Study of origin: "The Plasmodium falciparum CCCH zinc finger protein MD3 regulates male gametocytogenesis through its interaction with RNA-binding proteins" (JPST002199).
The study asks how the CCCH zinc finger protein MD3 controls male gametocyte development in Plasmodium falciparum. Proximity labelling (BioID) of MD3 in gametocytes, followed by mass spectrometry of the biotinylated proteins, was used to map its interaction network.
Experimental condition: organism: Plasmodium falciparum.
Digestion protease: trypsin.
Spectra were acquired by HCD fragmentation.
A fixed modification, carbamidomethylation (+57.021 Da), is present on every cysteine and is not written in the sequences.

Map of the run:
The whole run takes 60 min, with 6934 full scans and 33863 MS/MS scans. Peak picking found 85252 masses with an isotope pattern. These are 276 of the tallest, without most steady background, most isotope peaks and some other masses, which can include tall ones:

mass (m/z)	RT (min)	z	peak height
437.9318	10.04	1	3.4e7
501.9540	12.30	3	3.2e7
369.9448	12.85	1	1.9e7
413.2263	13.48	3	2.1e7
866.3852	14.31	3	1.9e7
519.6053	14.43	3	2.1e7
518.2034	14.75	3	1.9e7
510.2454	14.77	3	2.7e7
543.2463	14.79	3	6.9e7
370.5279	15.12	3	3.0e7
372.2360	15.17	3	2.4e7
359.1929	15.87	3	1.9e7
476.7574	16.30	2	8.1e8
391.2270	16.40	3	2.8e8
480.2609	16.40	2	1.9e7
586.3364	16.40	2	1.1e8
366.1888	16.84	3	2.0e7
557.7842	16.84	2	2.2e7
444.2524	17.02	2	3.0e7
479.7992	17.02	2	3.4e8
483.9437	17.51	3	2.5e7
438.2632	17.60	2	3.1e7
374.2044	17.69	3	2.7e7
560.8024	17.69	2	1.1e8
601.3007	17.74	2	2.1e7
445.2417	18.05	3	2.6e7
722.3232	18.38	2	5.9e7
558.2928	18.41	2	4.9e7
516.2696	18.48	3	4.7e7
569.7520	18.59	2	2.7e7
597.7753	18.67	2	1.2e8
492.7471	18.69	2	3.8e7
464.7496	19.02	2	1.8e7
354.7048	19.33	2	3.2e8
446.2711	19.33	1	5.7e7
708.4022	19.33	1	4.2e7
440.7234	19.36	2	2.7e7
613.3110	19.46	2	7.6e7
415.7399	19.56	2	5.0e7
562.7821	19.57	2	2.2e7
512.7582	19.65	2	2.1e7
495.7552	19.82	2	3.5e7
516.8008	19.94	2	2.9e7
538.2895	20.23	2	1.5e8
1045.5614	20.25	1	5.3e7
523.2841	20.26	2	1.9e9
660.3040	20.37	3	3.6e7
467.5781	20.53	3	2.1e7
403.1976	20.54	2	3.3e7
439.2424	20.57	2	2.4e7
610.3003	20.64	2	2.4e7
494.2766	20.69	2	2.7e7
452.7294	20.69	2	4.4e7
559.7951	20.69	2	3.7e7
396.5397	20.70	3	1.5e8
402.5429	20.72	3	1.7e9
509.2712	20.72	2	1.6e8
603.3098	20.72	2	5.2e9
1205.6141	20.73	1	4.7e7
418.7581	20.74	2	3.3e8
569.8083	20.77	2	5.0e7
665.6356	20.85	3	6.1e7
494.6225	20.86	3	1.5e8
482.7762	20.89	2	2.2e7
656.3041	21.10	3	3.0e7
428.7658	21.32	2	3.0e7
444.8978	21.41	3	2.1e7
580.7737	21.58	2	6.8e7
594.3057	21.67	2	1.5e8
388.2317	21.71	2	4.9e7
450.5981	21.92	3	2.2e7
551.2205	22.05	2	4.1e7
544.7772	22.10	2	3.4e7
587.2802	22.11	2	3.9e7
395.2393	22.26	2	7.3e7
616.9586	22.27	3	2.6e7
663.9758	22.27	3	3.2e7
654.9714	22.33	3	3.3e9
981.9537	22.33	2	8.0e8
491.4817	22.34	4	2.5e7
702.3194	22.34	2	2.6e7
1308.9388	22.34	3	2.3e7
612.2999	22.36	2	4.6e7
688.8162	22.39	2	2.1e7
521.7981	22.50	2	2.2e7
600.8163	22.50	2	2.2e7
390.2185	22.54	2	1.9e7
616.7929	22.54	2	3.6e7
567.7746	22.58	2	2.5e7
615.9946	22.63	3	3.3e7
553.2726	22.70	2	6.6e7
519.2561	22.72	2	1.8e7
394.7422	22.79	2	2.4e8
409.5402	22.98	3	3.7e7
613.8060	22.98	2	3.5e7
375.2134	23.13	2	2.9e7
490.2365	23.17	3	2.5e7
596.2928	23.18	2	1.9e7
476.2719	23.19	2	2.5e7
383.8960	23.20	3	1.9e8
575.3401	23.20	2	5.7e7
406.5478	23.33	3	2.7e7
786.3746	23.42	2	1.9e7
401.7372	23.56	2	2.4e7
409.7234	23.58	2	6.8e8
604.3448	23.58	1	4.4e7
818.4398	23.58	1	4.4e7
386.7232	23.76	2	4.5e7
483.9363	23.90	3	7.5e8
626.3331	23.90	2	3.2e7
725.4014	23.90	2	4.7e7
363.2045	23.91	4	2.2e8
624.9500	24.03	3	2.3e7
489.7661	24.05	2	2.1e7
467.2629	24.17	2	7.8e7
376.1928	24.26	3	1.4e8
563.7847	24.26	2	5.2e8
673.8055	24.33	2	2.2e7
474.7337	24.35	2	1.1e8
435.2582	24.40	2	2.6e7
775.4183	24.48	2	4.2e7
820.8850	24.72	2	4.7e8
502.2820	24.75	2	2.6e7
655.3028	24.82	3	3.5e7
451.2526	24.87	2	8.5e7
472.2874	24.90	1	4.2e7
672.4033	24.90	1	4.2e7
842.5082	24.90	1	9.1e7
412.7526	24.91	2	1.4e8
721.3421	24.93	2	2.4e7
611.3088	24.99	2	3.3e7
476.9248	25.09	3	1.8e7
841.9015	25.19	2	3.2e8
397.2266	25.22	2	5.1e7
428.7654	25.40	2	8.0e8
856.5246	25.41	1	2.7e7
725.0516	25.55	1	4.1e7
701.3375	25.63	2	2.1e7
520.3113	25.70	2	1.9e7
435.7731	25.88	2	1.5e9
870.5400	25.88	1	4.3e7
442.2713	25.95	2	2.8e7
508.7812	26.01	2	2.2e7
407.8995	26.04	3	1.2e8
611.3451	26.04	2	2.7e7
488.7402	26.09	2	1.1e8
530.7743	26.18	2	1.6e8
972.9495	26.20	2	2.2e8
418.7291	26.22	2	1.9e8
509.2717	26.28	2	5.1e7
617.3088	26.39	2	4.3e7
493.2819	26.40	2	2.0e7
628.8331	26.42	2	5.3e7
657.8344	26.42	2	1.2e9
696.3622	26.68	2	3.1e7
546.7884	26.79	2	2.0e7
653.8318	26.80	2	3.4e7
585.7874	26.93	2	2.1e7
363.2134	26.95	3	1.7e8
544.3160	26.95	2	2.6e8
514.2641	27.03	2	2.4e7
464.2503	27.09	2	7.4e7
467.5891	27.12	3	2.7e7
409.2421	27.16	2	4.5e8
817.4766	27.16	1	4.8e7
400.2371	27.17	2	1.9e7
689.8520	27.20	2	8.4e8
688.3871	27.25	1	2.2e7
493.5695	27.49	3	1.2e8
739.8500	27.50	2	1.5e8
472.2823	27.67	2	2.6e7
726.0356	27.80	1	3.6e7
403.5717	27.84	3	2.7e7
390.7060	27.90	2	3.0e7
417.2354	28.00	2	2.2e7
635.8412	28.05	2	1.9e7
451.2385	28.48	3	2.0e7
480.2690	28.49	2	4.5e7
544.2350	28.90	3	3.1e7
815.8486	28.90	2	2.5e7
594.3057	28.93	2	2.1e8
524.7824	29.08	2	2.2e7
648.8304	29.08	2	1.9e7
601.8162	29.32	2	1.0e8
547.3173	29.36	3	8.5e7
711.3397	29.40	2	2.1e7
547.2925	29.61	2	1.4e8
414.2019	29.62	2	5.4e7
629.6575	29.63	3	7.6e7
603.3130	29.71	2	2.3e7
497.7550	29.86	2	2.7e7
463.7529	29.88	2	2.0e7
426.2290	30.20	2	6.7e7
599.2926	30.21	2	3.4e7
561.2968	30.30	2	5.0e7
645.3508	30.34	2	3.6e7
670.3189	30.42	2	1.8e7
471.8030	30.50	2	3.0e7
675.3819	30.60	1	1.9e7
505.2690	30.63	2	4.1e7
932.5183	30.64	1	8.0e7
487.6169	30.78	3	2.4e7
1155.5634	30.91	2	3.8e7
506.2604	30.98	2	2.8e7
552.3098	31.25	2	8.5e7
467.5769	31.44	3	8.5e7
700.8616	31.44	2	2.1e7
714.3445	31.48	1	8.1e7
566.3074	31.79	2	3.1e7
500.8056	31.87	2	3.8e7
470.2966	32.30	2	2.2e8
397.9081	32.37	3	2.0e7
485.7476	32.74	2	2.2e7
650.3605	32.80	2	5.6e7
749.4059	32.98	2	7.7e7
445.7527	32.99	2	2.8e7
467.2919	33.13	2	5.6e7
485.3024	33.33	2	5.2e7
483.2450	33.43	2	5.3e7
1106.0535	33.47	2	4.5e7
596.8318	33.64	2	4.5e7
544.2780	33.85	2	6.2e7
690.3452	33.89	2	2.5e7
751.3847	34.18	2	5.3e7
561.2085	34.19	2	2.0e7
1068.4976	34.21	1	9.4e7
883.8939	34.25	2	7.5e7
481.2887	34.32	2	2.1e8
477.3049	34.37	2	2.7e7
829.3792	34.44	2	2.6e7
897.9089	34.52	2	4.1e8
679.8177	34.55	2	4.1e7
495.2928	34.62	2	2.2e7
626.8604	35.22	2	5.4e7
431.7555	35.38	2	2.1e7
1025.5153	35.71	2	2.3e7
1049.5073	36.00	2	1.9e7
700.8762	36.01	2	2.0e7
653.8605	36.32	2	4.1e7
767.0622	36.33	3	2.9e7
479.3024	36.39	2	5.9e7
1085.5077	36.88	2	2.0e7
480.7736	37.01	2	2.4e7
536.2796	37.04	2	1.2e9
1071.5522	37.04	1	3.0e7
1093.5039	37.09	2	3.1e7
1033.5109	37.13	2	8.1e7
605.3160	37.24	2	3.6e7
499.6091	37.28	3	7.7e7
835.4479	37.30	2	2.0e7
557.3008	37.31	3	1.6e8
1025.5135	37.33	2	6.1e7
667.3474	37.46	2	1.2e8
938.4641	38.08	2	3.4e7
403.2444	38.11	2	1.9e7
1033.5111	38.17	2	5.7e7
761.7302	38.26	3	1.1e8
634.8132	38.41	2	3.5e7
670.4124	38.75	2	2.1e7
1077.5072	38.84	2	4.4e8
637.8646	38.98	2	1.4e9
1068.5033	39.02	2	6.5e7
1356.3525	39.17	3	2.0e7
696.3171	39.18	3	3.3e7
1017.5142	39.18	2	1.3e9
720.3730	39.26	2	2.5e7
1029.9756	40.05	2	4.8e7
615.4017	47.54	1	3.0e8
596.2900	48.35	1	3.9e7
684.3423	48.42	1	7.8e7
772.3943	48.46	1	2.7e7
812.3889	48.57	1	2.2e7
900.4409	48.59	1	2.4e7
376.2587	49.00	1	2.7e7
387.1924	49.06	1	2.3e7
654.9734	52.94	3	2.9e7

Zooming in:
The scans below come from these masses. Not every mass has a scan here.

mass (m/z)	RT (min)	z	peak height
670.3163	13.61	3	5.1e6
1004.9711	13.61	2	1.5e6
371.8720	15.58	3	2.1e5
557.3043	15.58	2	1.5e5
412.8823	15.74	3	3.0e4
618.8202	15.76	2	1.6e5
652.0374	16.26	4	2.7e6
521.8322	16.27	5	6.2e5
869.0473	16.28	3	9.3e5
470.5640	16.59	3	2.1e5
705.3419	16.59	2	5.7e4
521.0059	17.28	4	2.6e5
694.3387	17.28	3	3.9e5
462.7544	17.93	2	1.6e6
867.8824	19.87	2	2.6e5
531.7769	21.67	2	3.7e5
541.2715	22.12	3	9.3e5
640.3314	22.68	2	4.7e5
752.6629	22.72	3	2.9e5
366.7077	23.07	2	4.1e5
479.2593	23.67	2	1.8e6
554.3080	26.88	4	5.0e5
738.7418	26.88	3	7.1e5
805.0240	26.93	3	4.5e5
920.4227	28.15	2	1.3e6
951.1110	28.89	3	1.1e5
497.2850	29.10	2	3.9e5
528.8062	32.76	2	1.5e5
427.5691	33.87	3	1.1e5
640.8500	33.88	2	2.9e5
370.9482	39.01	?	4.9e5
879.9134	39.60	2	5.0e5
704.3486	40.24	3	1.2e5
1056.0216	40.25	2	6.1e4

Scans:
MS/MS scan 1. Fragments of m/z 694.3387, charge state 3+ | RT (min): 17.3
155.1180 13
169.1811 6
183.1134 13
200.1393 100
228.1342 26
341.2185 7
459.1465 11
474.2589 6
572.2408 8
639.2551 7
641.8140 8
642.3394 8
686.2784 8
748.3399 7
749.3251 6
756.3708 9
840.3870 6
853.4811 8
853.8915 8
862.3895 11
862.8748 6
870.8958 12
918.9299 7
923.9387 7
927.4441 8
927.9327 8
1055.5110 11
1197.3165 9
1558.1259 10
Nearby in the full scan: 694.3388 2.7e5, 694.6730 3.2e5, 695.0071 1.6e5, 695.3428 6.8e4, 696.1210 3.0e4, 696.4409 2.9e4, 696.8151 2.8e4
Explained peaks: 474.26: y4, 1055.51: y9, 756.37: y13²⁺, 870.90: y15²⁺ +ND, 927.44: y16²⁺ +I, 228.13: b2 +NI, 341.22: b3 +I, 862.39: y15-NH3²⁺, 918.93: y16-NH3²⁺, 200.14: a2, 459.15: internal NDND
Best candidate: NIINDNDVQSDHKNNNVK
P(correct): 90%

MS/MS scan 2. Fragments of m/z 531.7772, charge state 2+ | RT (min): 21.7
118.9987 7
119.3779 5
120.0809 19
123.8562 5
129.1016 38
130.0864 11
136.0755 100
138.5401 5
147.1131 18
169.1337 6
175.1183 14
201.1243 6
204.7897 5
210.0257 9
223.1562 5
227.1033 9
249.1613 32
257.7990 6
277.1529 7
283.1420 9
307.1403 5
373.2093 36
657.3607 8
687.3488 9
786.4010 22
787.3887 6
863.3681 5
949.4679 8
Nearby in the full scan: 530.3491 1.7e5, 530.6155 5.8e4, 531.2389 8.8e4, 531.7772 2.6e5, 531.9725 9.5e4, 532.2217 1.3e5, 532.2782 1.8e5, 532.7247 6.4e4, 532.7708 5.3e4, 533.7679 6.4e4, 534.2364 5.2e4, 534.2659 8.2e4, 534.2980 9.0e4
Explained peaks: 147.11: y1 +K, 373.21: y3 +PE, 657.36: y6 +GNL, 786.40: y7 +E, 949.47: y8 +Y, 277.15: b2 +LY, 787.39: b7, 129.10: y1-H2O, 130.09: y1-NH3, 249.16: a2, 227.10: internal PE, 136.08: immonium Y
Best candidate: LYEGNLPEK
P(correct): 99%

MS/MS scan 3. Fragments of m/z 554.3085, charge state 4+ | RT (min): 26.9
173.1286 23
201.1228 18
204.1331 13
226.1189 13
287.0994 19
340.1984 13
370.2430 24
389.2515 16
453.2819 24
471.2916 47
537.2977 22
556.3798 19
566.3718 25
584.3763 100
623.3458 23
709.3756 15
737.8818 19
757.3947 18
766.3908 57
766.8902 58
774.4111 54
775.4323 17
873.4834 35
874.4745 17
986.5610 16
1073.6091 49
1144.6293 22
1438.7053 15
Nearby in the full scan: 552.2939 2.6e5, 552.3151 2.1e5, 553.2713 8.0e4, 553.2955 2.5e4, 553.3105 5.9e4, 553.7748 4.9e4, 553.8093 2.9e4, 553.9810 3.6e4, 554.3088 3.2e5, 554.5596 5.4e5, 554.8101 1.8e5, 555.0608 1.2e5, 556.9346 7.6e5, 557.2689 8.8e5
Explained peaks: 389.25: y3 +NKK, 774.41: y6 +EQQ, 873.48: y7 +V, 986.56: y8 +L, 1073.61: y9 +S, 537.30: y9²⁺, 1144.63: y10 +A, 623.35: y11²⁺ +T, 709.38: y13²⁺ +GD, 737.88: y14²⁺ +G, 766.39: y15²⁺ +G, 370.24: b4, 471.29: b5 +T, 584.38: b6 +I, 757.39: y6-NH3, 453.28: b5-H2O, 566.37: b6-H2O, 556.38: a6, 173.13: internal SL-CO, 201.12: internal SL, 287.10: internal GGGD, 766.89: y15²⁺ M+1
Best candidate: KGAITIVGGGDTASLVEQQNKK
P(correct): 99%

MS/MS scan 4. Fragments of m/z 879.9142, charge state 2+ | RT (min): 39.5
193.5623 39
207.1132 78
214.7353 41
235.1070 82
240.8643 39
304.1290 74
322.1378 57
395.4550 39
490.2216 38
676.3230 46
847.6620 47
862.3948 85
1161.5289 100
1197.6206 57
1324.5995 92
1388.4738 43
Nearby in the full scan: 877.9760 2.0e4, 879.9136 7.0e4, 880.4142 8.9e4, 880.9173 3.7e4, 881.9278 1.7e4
Explained peaks: 676.32: y6, 862.39: y8 +AD, 1161.53: y11 +DAL, 1324.60: y12 +Y, 235.11: b2 +SF, 322.14: b3 +S, 304.13: b3-H2O, 207.11: a2
Best candidate: SFSLYDALADASEQNK
P(correct): 90%

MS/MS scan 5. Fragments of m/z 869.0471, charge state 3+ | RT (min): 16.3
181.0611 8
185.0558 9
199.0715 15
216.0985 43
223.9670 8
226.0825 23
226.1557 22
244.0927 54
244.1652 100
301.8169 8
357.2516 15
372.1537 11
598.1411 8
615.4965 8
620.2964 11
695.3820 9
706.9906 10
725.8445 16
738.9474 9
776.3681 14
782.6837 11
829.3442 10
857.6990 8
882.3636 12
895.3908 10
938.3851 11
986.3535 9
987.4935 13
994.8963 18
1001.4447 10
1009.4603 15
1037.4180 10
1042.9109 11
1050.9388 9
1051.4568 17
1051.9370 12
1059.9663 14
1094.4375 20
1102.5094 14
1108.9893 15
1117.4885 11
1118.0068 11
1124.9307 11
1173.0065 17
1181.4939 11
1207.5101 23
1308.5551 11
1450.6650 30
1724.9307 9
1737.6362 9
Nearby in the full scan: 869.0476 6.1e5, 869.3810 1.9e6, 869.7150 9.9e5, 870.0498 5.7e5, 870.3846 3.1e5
Explained peaks: 244.17: y2 +PK, 357.25: y3 +L, 695.38: y6 +SHN, 987.49: y8 +EY, 1102.51: y9 +D, 620.30: y10²⁺ +H, 1450.67: y12 +PN, 725.84: y12²⁺, 776.37: y13²⁺ +T, 1009.46: y17²⁺, 1059.97: y18²⁺ +T, 1117.49: y19²⁺ +D, 244.09: b2 +NE, 372.15: b3 +Q, 1124.93: b19²⁺, 1181.49: b20²⁺ +L, 226.16: y2-H2O, 1051.46: y18-NH3²⁺, 1108.99: y19-NH3²⁺, 1173.01: y20-NH3²⁺, 226.08: b2-H2O, 216.10: a2
Best candidate: NEQDTNNTHTPNHDEYSHNLPK
P(correct): 99%

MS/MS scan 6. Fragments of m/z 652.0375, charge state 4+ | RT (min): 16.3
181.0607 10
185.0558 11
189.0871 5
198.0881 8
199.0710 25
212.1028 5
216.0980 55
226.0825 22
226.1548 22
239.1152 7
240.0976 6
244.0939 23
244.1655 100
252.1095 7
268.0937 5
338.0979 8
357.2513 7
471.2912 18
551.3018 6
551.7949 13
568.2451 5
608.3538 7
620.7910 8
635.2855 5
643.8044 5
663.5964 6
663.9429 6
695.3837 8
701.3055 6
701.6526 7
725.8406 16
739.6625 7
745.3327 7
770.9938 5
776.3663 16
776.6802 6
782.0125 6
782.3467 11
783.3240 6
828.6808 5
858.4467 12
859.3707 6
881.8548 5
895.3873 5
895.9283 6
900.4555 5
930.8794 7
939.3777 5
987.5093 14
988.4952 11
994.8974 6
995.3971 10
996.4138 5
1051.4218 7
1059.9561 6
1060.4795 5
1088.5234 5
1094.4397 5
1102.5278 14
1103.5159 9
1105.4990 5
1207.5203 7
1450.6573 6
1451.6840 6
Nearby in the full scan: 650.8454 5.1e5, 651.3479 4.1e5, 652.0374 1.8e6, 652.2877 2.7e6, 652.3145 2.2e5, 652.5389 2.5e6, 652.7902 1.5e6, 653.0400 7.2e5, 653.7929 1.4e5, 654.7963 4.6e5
Same neutral mass as scan 5, in a different charge state and at about the same time. Shared peaks include scan 5's b2, y2, y3, y6, y9, y12, y12²⁺ and y13²⁺.
Explained peaks: 244.17: y2 +PK, 357.25: y3 +L, 471.29: y4 +N, 608.35: y5 +H, 695.38: y6 +S, 858.45: y7 +Y, 1102.53: y9 +DE, 1450.66: y12 +PNH, 725.84: y12²⁺, 776.37: y13²⁺ +T, 635.29: y16³⁺ +NTH, 745.33: y19³⁺ +DTN, 244.09: b2 +NE, 226.15: y2-H2O, 226.08: b2-H2O, 216.10: a2, 212.10: internal PN, 239.12: internal TH, 252.11: internal NH
Best candidate: NEQDTNNTHTPNHDEYSHNLPK
P(correct): 99%

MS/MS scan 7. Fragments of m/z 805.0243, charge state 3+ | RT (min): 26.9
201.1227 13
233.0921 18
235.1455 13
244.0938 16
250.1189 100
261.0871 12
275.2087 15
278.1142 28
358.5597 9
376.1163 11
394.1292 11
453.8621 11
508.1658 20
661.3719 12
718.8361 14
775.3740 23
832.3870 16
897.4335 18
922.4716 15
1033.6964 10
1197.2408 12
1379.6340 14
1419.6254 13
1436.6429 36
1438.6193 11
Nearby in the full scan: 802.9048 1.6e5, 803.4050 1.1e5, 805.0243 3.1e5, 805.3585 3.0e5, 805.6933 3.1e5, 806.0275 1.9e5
Explained peaks: 275.21: y2 +KK, 922.47: y8, 1379.63: y12, 1436.64: y13 +G, 718.84: y13²⁺, 775.37: y14²⁺ +L, 832.39: y15²⁺ +N, 278.11: b2 +NY, 508.17: b4 +DD, 1419.63: y13-NH3, 261.09: b2-NH3, 376.12: b3-NH3, 250.12: a2, 244.09: internal EN, 394.13: internal YDD
Best candidate: NYDDIENLGDNNNSSNDMLKK
P(correct): 90%

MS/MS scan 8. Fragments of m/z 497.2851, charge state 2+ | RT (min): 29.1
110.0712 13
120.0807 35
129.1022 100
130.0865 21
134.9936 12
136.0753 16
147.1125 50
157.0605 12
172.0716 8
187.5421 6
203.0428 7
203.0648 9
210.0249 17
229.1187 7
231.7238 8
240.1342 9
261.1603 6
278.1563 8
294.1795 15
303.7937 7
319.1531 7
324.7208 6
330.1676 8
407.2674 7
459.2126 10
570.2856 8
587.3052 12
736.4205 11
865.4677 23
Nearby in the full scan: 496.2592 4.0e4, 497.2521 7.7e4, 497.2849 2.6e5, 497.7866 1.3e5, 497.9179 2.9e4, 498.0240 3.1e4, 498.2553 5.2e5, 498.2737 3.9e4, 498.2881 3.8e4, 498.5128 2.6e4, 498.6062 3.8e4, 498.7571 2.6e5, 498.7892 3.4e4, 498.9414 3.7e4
Explained peaks: 147.11: y1 +K, 294.18: y2 +F, 407.27: y3 +I, 736.42: y6 +LTD, 865.47: y7 +E, 587.31: b5, 129.10: y1-H2O, 130.09: y1-NH3, 240.13: b2-H2O, 570.29: b5-NH3, 229.12: internal DI, 261.16: internal IF, 330.17: internal LTD, 120.08: immonium F
Best candidate: KELTDIFK
P(correct): 99%

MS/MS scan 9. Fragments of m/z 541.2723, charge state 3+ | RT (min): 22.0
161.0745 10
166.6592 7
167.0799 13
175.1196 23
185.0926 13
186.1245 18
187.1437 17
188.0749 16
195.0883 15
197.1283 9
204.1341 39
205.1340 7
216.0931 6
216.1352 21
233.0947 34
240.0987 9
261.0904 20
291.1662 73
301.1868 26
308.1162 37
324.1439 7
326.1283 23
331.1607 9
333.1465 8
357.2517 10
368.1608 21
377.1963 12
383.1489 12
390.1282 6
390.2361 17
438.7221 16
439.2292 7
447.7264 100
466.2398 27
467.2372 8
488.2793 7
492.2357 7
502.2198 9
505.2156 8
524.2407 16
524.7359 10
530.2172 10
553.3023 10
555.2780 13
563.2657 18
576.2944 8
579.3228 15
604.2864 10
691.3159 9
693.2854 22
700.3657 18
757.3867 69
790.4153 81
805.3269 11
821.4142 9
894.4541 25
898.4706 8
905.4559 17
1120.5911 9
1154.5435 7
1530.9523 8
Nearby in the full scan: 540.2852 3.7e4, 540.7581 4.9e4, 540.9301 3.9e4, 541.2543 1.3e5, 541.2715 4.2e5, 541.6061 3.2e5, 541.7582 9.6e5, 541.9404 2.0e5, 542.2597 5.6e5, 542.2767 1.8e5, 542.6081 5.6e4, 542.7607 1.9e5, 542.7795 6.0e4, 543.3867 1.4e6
Explained peaks: 175.12: y1 +R, 466.24: y3 +YQ, 579.32: y4 +I, 790.42: y6 +PN, 905.46: y7 +D, 1120.59: y9 +SK, 261.09: b2 +ME, 233.09: a2
Best candidate: MEQLSKDPNIYQR
P(correct): 99%

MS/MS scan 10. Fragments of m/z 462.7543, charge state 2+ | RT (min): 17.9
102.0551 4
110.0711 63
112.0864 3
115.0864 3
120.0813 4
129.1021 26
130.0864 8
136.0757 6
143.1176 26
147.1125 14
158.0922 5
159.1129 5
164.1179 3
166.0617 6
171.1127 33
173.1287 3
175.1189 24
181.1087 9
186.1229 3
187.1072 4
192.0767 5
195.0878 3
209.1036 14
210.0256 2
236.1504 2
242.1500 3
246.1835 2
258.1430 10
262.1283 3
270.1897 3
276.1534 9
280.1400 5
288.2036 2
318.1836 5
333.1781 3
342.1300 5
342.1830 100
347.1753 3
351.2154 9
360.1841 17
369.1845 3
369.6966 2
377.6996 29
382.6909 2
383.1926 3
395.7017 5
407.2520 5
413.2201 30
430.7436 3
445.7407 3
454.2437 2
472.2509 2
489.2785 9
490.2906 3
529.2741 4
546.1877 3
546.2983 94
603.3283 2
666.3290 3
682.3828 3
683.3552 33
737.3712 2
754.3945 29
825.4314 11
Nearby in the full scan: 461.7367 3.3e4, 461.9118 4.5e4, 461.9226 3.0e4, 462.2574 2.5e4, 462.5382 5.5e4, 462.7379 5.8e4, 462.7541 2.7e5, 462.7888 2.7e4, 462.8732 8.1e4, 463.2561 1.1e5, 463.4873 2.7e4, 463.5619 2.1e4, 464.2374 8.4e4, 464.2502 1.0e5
Explained peaks: 175.12: y1 +R, 288.20: y2 +L, 489.28: y4 +NS, 546.30: y5 +G, 683.36: y6 +H, 342.18: y6²⁺, 754.39: y7 +A, 377.70: y7²⁺, 825.43: y8 +A, 413.22: y8²⁺, 171.11: b2 +VA, 242.15: b3 +A, 158.09: y1-NH3, 270.19: y2-H2O, 472.25: y4-NH3, 529.27: y5-NH3, 666.33: y6-NH3, 333.18: y6-H2O²⁺, 737.37: y7-NH3, 369.18: y7-NH3²⁺, 143.12: a2, 454.24: parent-NH3²⁺, 181.11: internal AH-CO, 195.09: internal HG, 209.10: internal AH, 280.14: internal AAH, 110.07: immonium H, 112.09: immonium R-NH3
Best candidate: VAAHGNSLR
P(correct): 99%

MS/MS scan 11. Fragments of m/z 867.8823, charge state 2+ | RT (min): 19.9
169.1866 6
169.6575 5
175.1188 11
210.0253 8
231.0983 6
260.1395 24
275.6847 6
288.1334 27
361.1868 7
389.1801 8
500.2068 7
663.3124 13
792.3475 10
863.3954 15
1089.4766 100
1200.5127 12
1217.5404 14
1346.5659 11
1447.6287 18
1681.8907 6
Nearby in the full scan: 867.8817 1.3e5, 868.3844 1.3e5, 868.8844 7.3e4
Explained peaks: 175.12: y1 +R, 361.19: y3 +AD, 663.31: y6 +SSQ, 792.35: y7 +E, 863.40: y8 +A, 1089.48: y10 +PE, 1217.54: y11 +Q, 1346.57: y12 +E, 1447.63: y13 +T, 288.13: b2 +TW, 389.18: b3 +T, 1200.51: y11-NH3, 500.21: b4-H2O, 260.14: a2, 231.10: internal TE
Best candidate: TWTEQPEAESSQADR
P(correct): 99%

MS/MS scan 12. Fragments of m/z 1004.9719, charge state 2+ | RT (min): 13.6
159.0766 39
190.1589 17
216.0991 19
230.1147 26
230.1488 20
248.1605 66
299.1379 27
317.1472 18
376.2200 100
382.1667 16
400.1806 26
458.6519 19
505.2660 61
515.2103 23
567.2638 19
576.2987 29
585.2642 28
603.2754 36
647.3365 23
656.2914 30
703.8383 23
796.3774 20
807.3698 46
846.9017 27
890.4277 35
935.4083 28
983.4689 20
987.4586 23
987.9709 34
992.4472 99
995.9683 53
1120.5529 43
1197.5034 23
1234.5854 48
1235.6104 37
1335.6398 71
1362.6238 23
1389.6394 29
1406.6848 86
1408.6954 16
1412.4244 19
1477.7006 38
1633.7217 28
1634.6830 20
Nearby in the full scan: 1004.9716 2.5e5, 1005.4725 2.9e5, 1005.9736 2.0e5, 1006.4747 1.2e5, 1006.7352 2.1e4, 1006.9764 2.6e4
Explained peaks: 248.16: y2 +TK, 376.22: y4 +GA, 505.27: y5 +E, 576.30: y6 +A, 647.34: y7 +A, 807.37: y8 +C, 992.45: y10 +GQ, 1120.55: y11 +K, 1234.59: y12 +N, 1335.64: y13 +T, 1406.68: y14 +A, 703.84: y14²⁺, 1477.70: y15 +A, 796.38: y16²⁺ +N, 846.90: y17²⁺ +T, 890.43: y18²⁺ +S, 159.08: b2 +TG, 230.11: b3 +A, 317.15: b4 +S, 603.28: b7 +TNA, 1362.62: b14, 1633.72: b17 +AAE, 230.15: y2-H2O, 1389.64: y14-NH3, 299.14: b4-H2O, 400.18: b5-H2O, 515.21: b6-NH3, 585.26: b7-H2O, 656.29: b8-H2O, 995.97: parent-H2O²⁺, 216.10: internal TN
Best candidate: TGASTNAATNKGQCAAEGATK
P(correct): 99%

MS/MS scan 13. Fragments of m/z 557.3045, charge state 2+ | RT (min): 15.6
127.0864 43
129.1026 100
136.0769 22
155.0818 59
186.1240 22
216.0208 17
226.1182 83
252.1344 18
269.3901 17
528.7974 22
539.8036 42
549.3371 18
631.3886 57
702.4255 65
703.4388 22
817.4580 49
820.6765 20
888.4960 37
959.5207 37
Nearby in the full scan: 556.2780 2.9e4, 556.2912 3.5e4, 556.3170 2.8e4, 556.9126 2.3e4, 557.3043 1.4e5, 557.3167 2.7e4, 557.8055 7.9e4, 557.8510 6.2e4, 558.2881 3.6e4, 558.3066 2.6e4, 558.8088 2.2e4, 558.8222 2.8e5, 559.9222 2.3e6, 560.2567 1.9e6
Explained peaks: 631.39: y6, 702.43: y7 +A, 817.46: y8 +D, 888.50: y9 +A, 959.52: y10 +A, 528.80: y11²⁺ +P, 155.08: b2 +GP, 226.12: b3 +A, 129.10: y1-H2O, 127.09: a2
Best candidate: GPAADAGLTGRK
P(correct): 99%

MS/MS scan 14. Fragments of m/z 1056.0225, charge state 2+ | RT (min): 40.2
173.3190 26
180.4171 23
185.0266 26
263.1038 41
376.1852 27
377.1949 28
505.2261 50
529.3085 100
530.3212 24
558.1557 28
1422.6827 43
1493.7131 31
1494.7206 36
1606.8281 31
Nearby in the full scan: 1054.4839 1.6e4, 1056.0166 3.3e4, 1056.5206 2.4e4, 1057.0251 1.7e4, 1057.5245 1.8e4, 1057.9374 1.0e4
Explained peaks: 529.31: y4, 1422.68: y12, 1493.71: y13 +A, 1606.83: y14 +I, 263.10: b2 +DF, 376.19: b3 +I, 505.23: b4 +E, 1494.72: y13 M+1
Best candidate: DFIEIANAYETLSDPEKR
P(correct): 90%

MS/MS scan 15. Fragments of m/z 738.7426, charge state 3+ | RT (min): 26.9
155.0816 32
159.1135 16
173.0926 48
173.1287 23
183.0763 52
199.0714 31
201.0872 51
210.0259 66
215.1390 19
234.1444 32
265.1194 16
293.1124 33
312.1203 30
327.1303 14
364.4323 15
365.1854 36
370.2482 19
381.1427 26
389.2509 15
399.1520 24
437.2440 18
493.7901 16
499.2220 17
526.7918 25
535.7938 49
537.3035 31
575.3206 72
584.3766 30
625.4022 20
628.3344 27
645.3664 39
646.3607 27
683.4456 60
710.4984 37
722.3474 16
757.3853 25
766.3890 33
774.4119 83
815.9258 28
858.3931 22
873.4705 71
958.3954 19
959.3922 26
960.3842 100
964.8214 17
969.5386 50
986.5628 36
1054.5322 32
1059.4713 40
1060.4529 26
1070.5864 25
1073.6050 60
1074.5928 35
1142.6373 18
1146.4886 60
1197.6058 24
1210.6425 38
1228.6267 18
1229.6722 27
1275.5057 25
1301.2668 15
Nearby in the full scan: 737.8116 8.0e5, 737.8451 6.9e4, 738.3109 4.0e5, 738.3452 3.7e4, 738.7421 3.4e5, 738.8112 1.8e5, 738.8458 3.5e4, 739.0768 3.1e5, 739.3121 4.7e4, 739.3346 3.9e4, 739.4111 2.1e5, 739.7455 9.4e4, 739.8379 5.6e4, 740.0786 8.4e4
Same neutral mass as scan 3, in a different charge state and at about the same time. Shared peaks include that scan's b6, y3, y6, y7, y8, y9, y9²⁺ and y15²⁺.
Explained peaks: 389.25: y3 +NKK, 645.37: y5 +QQ, 774.41: y6 +E, 873.47: y7 +V, 437.24: y7²⁺, 986.56: y8 +L, 493.79: y8²⁺, 1073.61: y9 +S, 537.30: y9²⁺, 766.39: y15²⁺, 815.93: y16²⁺ +V, 370.25: b4, 584.38: b6 +TI, 683.45: b7 +V, 969.54: b11, 1070.59: b12 +T, 535.79: b12²⁺, 628.33: y5-NH3, 757.39: y6-NH3, 526.79: b12-H2O²⁺, 1210.64: b14-H2O
Best candidate: KGAITIVGGGDTASLVEQQNKK
P(correct): 99%

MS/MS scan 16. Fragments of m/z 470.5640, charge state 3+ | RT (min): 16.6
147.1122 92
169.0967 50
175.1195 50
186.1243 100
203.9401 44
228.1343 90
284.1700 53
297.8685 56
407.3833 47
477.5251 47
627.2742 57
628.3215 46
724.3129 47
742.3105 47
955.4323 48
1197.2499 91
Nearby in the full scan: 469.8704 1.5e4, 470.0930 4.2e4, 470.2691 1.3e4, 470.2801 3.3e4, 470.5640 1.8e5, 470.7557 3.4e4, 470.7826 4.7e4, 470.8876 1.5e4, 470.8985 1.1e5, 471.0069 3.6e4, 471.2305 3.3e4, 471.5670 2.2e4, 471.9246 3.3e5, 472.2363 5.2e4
Explained peaks: 147.11: y1 +K, 284.17: y2 +H, 627.27: y5 +DNN, 742.31: y6 +D, 955.43: y8 +NV, 228.13: b2 +IN, 724.31: y6-H2O
Best candidate: INVQNVDDNNHK
P(correct): 99%

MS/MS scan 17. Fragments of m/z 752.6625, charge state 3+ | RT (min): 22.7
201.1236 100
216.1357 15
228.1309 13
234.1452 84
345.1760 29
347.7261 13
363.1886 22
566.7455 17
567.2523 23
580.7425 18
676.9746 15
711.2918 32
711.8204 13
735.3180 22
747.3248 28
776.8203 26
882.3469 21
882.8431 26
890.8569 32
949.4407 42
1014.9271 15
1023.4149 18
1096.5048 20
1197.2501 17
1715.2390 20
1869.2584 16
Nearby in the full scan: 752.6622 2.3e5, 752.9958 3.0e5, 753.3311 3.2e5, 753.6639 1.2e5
Explained peaks: 234.15: y2 +SK, 363.19: y3 +E, 949.44: y8, 1096.50: y9 +F, 1023.41: b9, 580.74: b10²⁺ +H, 711.29: b12²⁺ +FN, 776.82: b13²⁺ +M, 890.86: b15²⁺ +NN, 216.14: y2-H2O, 345.18: y3-H2O, 882.35: b15-NH3²⁺, 201.12: a2, 882.84: b15-NH3²⁺ M+1
Best candidate: DIDNHQGNEHFNMNNIESK
P(correct): 90%

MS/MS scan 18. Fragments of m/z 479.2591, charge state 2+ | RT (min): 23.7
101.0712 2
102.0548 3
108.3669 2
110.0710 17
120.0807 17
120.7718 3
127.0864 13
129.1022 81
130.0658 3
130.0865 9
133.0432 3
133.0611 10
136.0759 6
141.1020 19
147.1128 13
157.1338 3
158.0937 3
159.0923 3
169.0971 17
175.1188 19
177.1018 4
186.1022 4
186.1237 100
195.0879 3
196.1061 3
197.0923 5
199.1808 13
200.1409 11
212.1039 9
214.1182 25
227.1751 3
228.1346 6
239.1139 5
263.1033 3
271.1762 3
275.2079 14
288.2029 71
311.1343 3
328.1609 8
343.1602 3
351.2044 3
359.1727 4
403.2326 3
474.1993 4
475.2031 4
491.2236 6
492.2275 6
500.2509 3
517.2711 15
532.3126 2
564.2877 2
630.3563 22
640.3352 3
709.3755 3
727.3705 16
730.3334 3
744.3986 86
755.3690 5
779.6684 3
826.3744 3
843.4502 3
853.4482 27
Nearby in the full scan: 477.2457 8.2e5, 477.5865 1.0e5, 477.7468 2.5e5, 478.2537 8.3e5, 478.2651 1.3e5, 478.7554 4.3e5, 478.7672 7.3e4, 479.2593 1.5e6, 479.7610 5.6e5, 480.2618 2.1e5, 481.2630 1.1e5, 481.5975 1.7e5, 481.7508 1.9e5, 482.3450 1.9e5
Explained peaks: 175.12: y1 +R, 288.20: y2 +I, 403.23: y3 +D, 517.27: y4 +N, 630.36: y5 +I, 744.40: y6 +N, 214.12: b2 +NV, 328.16: b3 +N, 158.09: y1-NH3, 271.18: y2-NH3, 500.25: y4-NH3, 727.37: y6-NH3, 196.11: b2-H2O, 197.09: b2-NH3, 311.13: b3-NH3, 186.12: a2, 200.14: internal NI-CO, 228.13: internal NI, 343.16: internal IND
Best candidate: NVNINDIR
P(correct): 99%

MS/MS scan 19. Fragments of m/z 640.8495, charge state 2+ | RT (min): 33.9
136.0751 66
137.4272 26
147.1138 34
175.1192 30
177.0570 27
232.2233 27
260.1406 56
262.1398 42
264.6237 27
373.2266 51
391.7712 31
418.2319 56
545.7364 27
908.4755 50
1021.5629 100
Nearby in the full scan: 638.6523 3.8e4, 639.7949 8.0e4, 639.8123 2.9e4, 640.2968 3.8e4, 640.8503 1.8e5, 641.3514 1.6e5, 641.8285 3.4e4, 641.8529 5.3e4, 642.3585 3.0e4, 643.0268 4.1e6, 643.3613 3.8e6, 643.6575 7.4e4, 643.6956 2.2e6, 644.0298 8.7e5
Explained peaks: 147.11: y1 +K, 262.14: y2 +D, 418.23: y4 +GV, 908.48: y8, 1021.56: y9 +L, 260.14: b2 +MK, 373.23: b3 +L, 136.08: immonium Y
Best candidate: MKLYDVLGVDK
P(correct): 99%

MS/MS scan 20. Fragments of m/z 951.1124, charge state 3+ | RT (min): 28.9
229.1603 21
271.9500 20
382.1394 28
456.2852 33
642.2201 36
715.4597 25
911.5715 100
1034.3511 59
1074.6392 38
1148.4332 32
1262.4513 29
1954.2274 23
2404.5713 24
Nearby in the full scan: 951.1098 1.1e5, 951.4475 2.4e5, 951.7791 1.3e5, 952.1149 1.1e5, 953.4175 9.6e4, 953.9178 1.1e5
Explained peaks: 715.46: y7, 911.57: y9 +PV, 456.29: y9²⁺, 1074.64: y10 +Y, 382.14: b3 +[Acetyl]-SDH, 642.22: b5 +EM, 1034.35: b8 +YDN, 1262.45: b10 +ID
Best candidate: [Acetyl]-SDHEMYDNIDAGASQTYPVQAGAIKK
P(correct): 90%

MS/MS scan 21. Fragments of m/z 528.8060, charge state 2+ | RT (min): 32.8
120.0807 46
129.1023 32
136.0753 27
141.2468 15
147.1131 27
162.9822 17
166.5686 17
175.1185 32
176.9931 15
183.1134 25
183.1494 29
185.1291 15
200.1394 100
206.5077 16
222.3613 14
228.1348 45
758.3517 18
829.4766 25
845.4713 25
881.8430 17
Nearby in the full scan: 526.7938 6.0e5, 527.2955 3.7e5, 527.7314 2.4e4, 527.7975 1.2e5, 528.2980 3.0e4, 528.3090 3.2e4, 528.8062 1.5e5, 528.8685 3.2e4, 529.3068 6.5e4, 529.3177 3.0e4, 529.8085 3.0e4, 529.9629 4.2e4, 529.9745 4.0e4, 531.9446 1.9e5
Explained peaks: no ion series assigned
Best candidate: unidentified

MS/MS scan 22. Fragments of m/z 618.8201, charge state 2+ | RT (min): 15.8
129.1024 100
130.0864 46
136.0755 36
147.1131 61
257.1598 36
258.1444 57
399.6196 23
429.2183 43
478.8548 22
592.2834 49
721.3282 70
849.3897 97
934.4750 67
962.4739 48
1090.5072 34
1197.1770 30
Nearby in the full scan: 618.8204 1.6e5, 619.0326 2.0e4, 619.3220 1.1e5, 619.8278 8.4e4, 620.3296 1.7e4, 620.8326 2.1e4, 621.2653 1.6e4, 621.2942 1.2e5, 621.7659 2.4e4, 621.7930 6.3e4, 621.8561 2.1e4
Explained peaks: 147.11: y1 +K, 429.22: b4, 592.28: b5 +Y, 721.33: b6 +E, 849.39: b7 +Q, 962.47: b8 +L, 1090.51: b9 +Q, 129.10: y1-H2O, 130.09: y1-NH3, 257.16: y2-H2O, 258.14: y2-NH3, 934.48: a8, 136.08: immonium Y
Best candidate: RSNAYEQLQK
P(correct): 99%

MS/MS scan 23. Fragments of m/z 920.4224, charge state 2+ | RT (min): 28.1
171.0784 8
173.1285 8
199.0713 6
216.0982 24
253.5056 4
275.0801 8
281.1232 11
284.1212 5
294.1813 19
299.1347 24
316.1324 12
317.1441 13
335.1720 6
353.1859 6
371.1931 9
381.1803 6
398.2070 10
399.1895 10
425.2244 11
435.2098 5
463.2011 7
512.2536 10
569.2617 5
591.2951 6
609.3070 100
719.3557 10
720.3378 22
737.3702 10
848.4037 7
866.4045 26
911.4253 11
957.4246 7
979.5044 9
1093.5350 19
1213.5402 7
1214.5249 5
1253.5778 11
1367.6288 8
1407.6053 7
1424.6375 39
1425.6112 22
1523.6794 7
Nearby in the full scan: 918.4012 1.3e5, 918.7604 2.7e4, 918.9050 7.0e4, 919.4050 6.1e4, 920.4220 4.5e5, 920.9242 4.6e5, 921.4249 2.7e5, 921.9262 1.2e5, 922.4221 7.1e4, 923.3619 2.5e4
Explained peaks: 294.18: y2 +FK, 425.22: y3 +M, 512.25: y4 +S, 609.31: y5 +P, 737.37: y6 +Q, 866.40: y7 +E, 979.50: y8 +I, 1093.54: y9 +N, 1253.58: y10 +C, 1367.63: y11 +N, 1424.64: y12 +G, 1523.68: y13 +V, 216.10: b2 +QS, 317.14: b3 +T, 591.30: y5-H2O, 719.36: y6-H2O, 720.34: y6-NH3, 848.40: y7-H2O, 1407.61: y12-NH3, 199.07: b2-NH3, 299.13: b3-H2O, 398.21: b4-H2O, 399.19: b4-NH3, 569.26: b6-H2O, 957.42: b9-NH3, 1213.54: b11-H2O, 1214.52: b11-NH3, 911.43: parent-H2O²⁺, 275.08: internal NC, 316.13: internal PSM, 371.19: internal IEQ, 463.20: internal PSMF
Best candidate: QSTVGNCNIEQPSMFK
P(correct): 99%

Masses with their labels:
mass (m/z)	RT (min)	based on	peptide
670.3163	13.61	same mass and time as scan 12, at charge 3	TGASTNAATNKGQCAAEGATK
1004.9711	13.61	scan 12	TGASTNAATNKGQCAAEGATK
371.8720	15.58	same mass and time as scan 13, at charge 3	GPAADAGLTGRK
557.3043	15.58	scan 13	GPAADAGLTGRK
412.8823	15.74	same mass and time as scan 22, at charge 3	RSNAYEQLQK
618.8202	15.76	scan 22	RSNAYEQLQK
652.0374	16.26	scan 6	NEQDTNNTHTPNHDEYSHNLPK
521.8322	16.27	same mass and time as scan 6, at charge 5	NEQDTNNTHTPNHDEYSHNLPK
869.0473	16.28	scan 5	NEQDTNNTHTPNHDEYSHNLPK
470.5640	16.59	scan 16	INVQNVDDNNHK
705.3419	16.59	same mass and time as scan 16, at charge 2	INVQNVDDNNHK
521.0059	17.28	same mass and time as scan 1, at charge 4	NIINDNDVQSDHKNNNVK
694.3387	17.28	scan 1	NIINDNDVQSDHKNNNVK
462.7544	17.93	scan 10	VAAHGNSLR
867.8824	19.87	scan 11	TWTEQPEAESSQADR
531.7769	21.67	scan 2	LYEGNLPEK
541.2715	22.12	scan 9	MEQLSKDPNIYQR
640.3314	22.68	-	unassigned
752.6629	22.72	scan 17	DIDNHQGNEHFNMNNIESK
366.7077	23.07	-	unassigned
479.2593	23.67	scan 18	NVNINDIR
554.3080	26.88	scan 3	KGAITIVGGGDTASLVEQQNKK
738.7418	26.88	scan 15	KGAITIVGGGDTASLVEQQNKK
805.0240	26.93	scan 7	NYDDIENLGDNNNSSNDMLKK
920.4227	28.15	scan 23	QSTVGNCNIEQPSMFK
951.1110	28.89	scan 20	[Acetyl]-SDHEMYDNIDAGASQTYPVQAGAIKK
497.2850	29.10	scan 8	KELTDIFK
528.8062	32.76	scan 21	unassigned
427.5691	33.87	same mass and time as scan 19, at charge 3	MKLYDVLGVDK
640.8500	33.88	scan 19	MKLYDVLGVDK
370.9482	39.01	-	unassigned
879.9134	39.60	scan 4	SFSLYDALADASEQNK
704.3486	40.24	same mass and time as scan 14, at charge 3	DFIEIANAYETLSDPEKR
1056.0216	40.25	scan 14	DFIEIANAYETLSDPEKR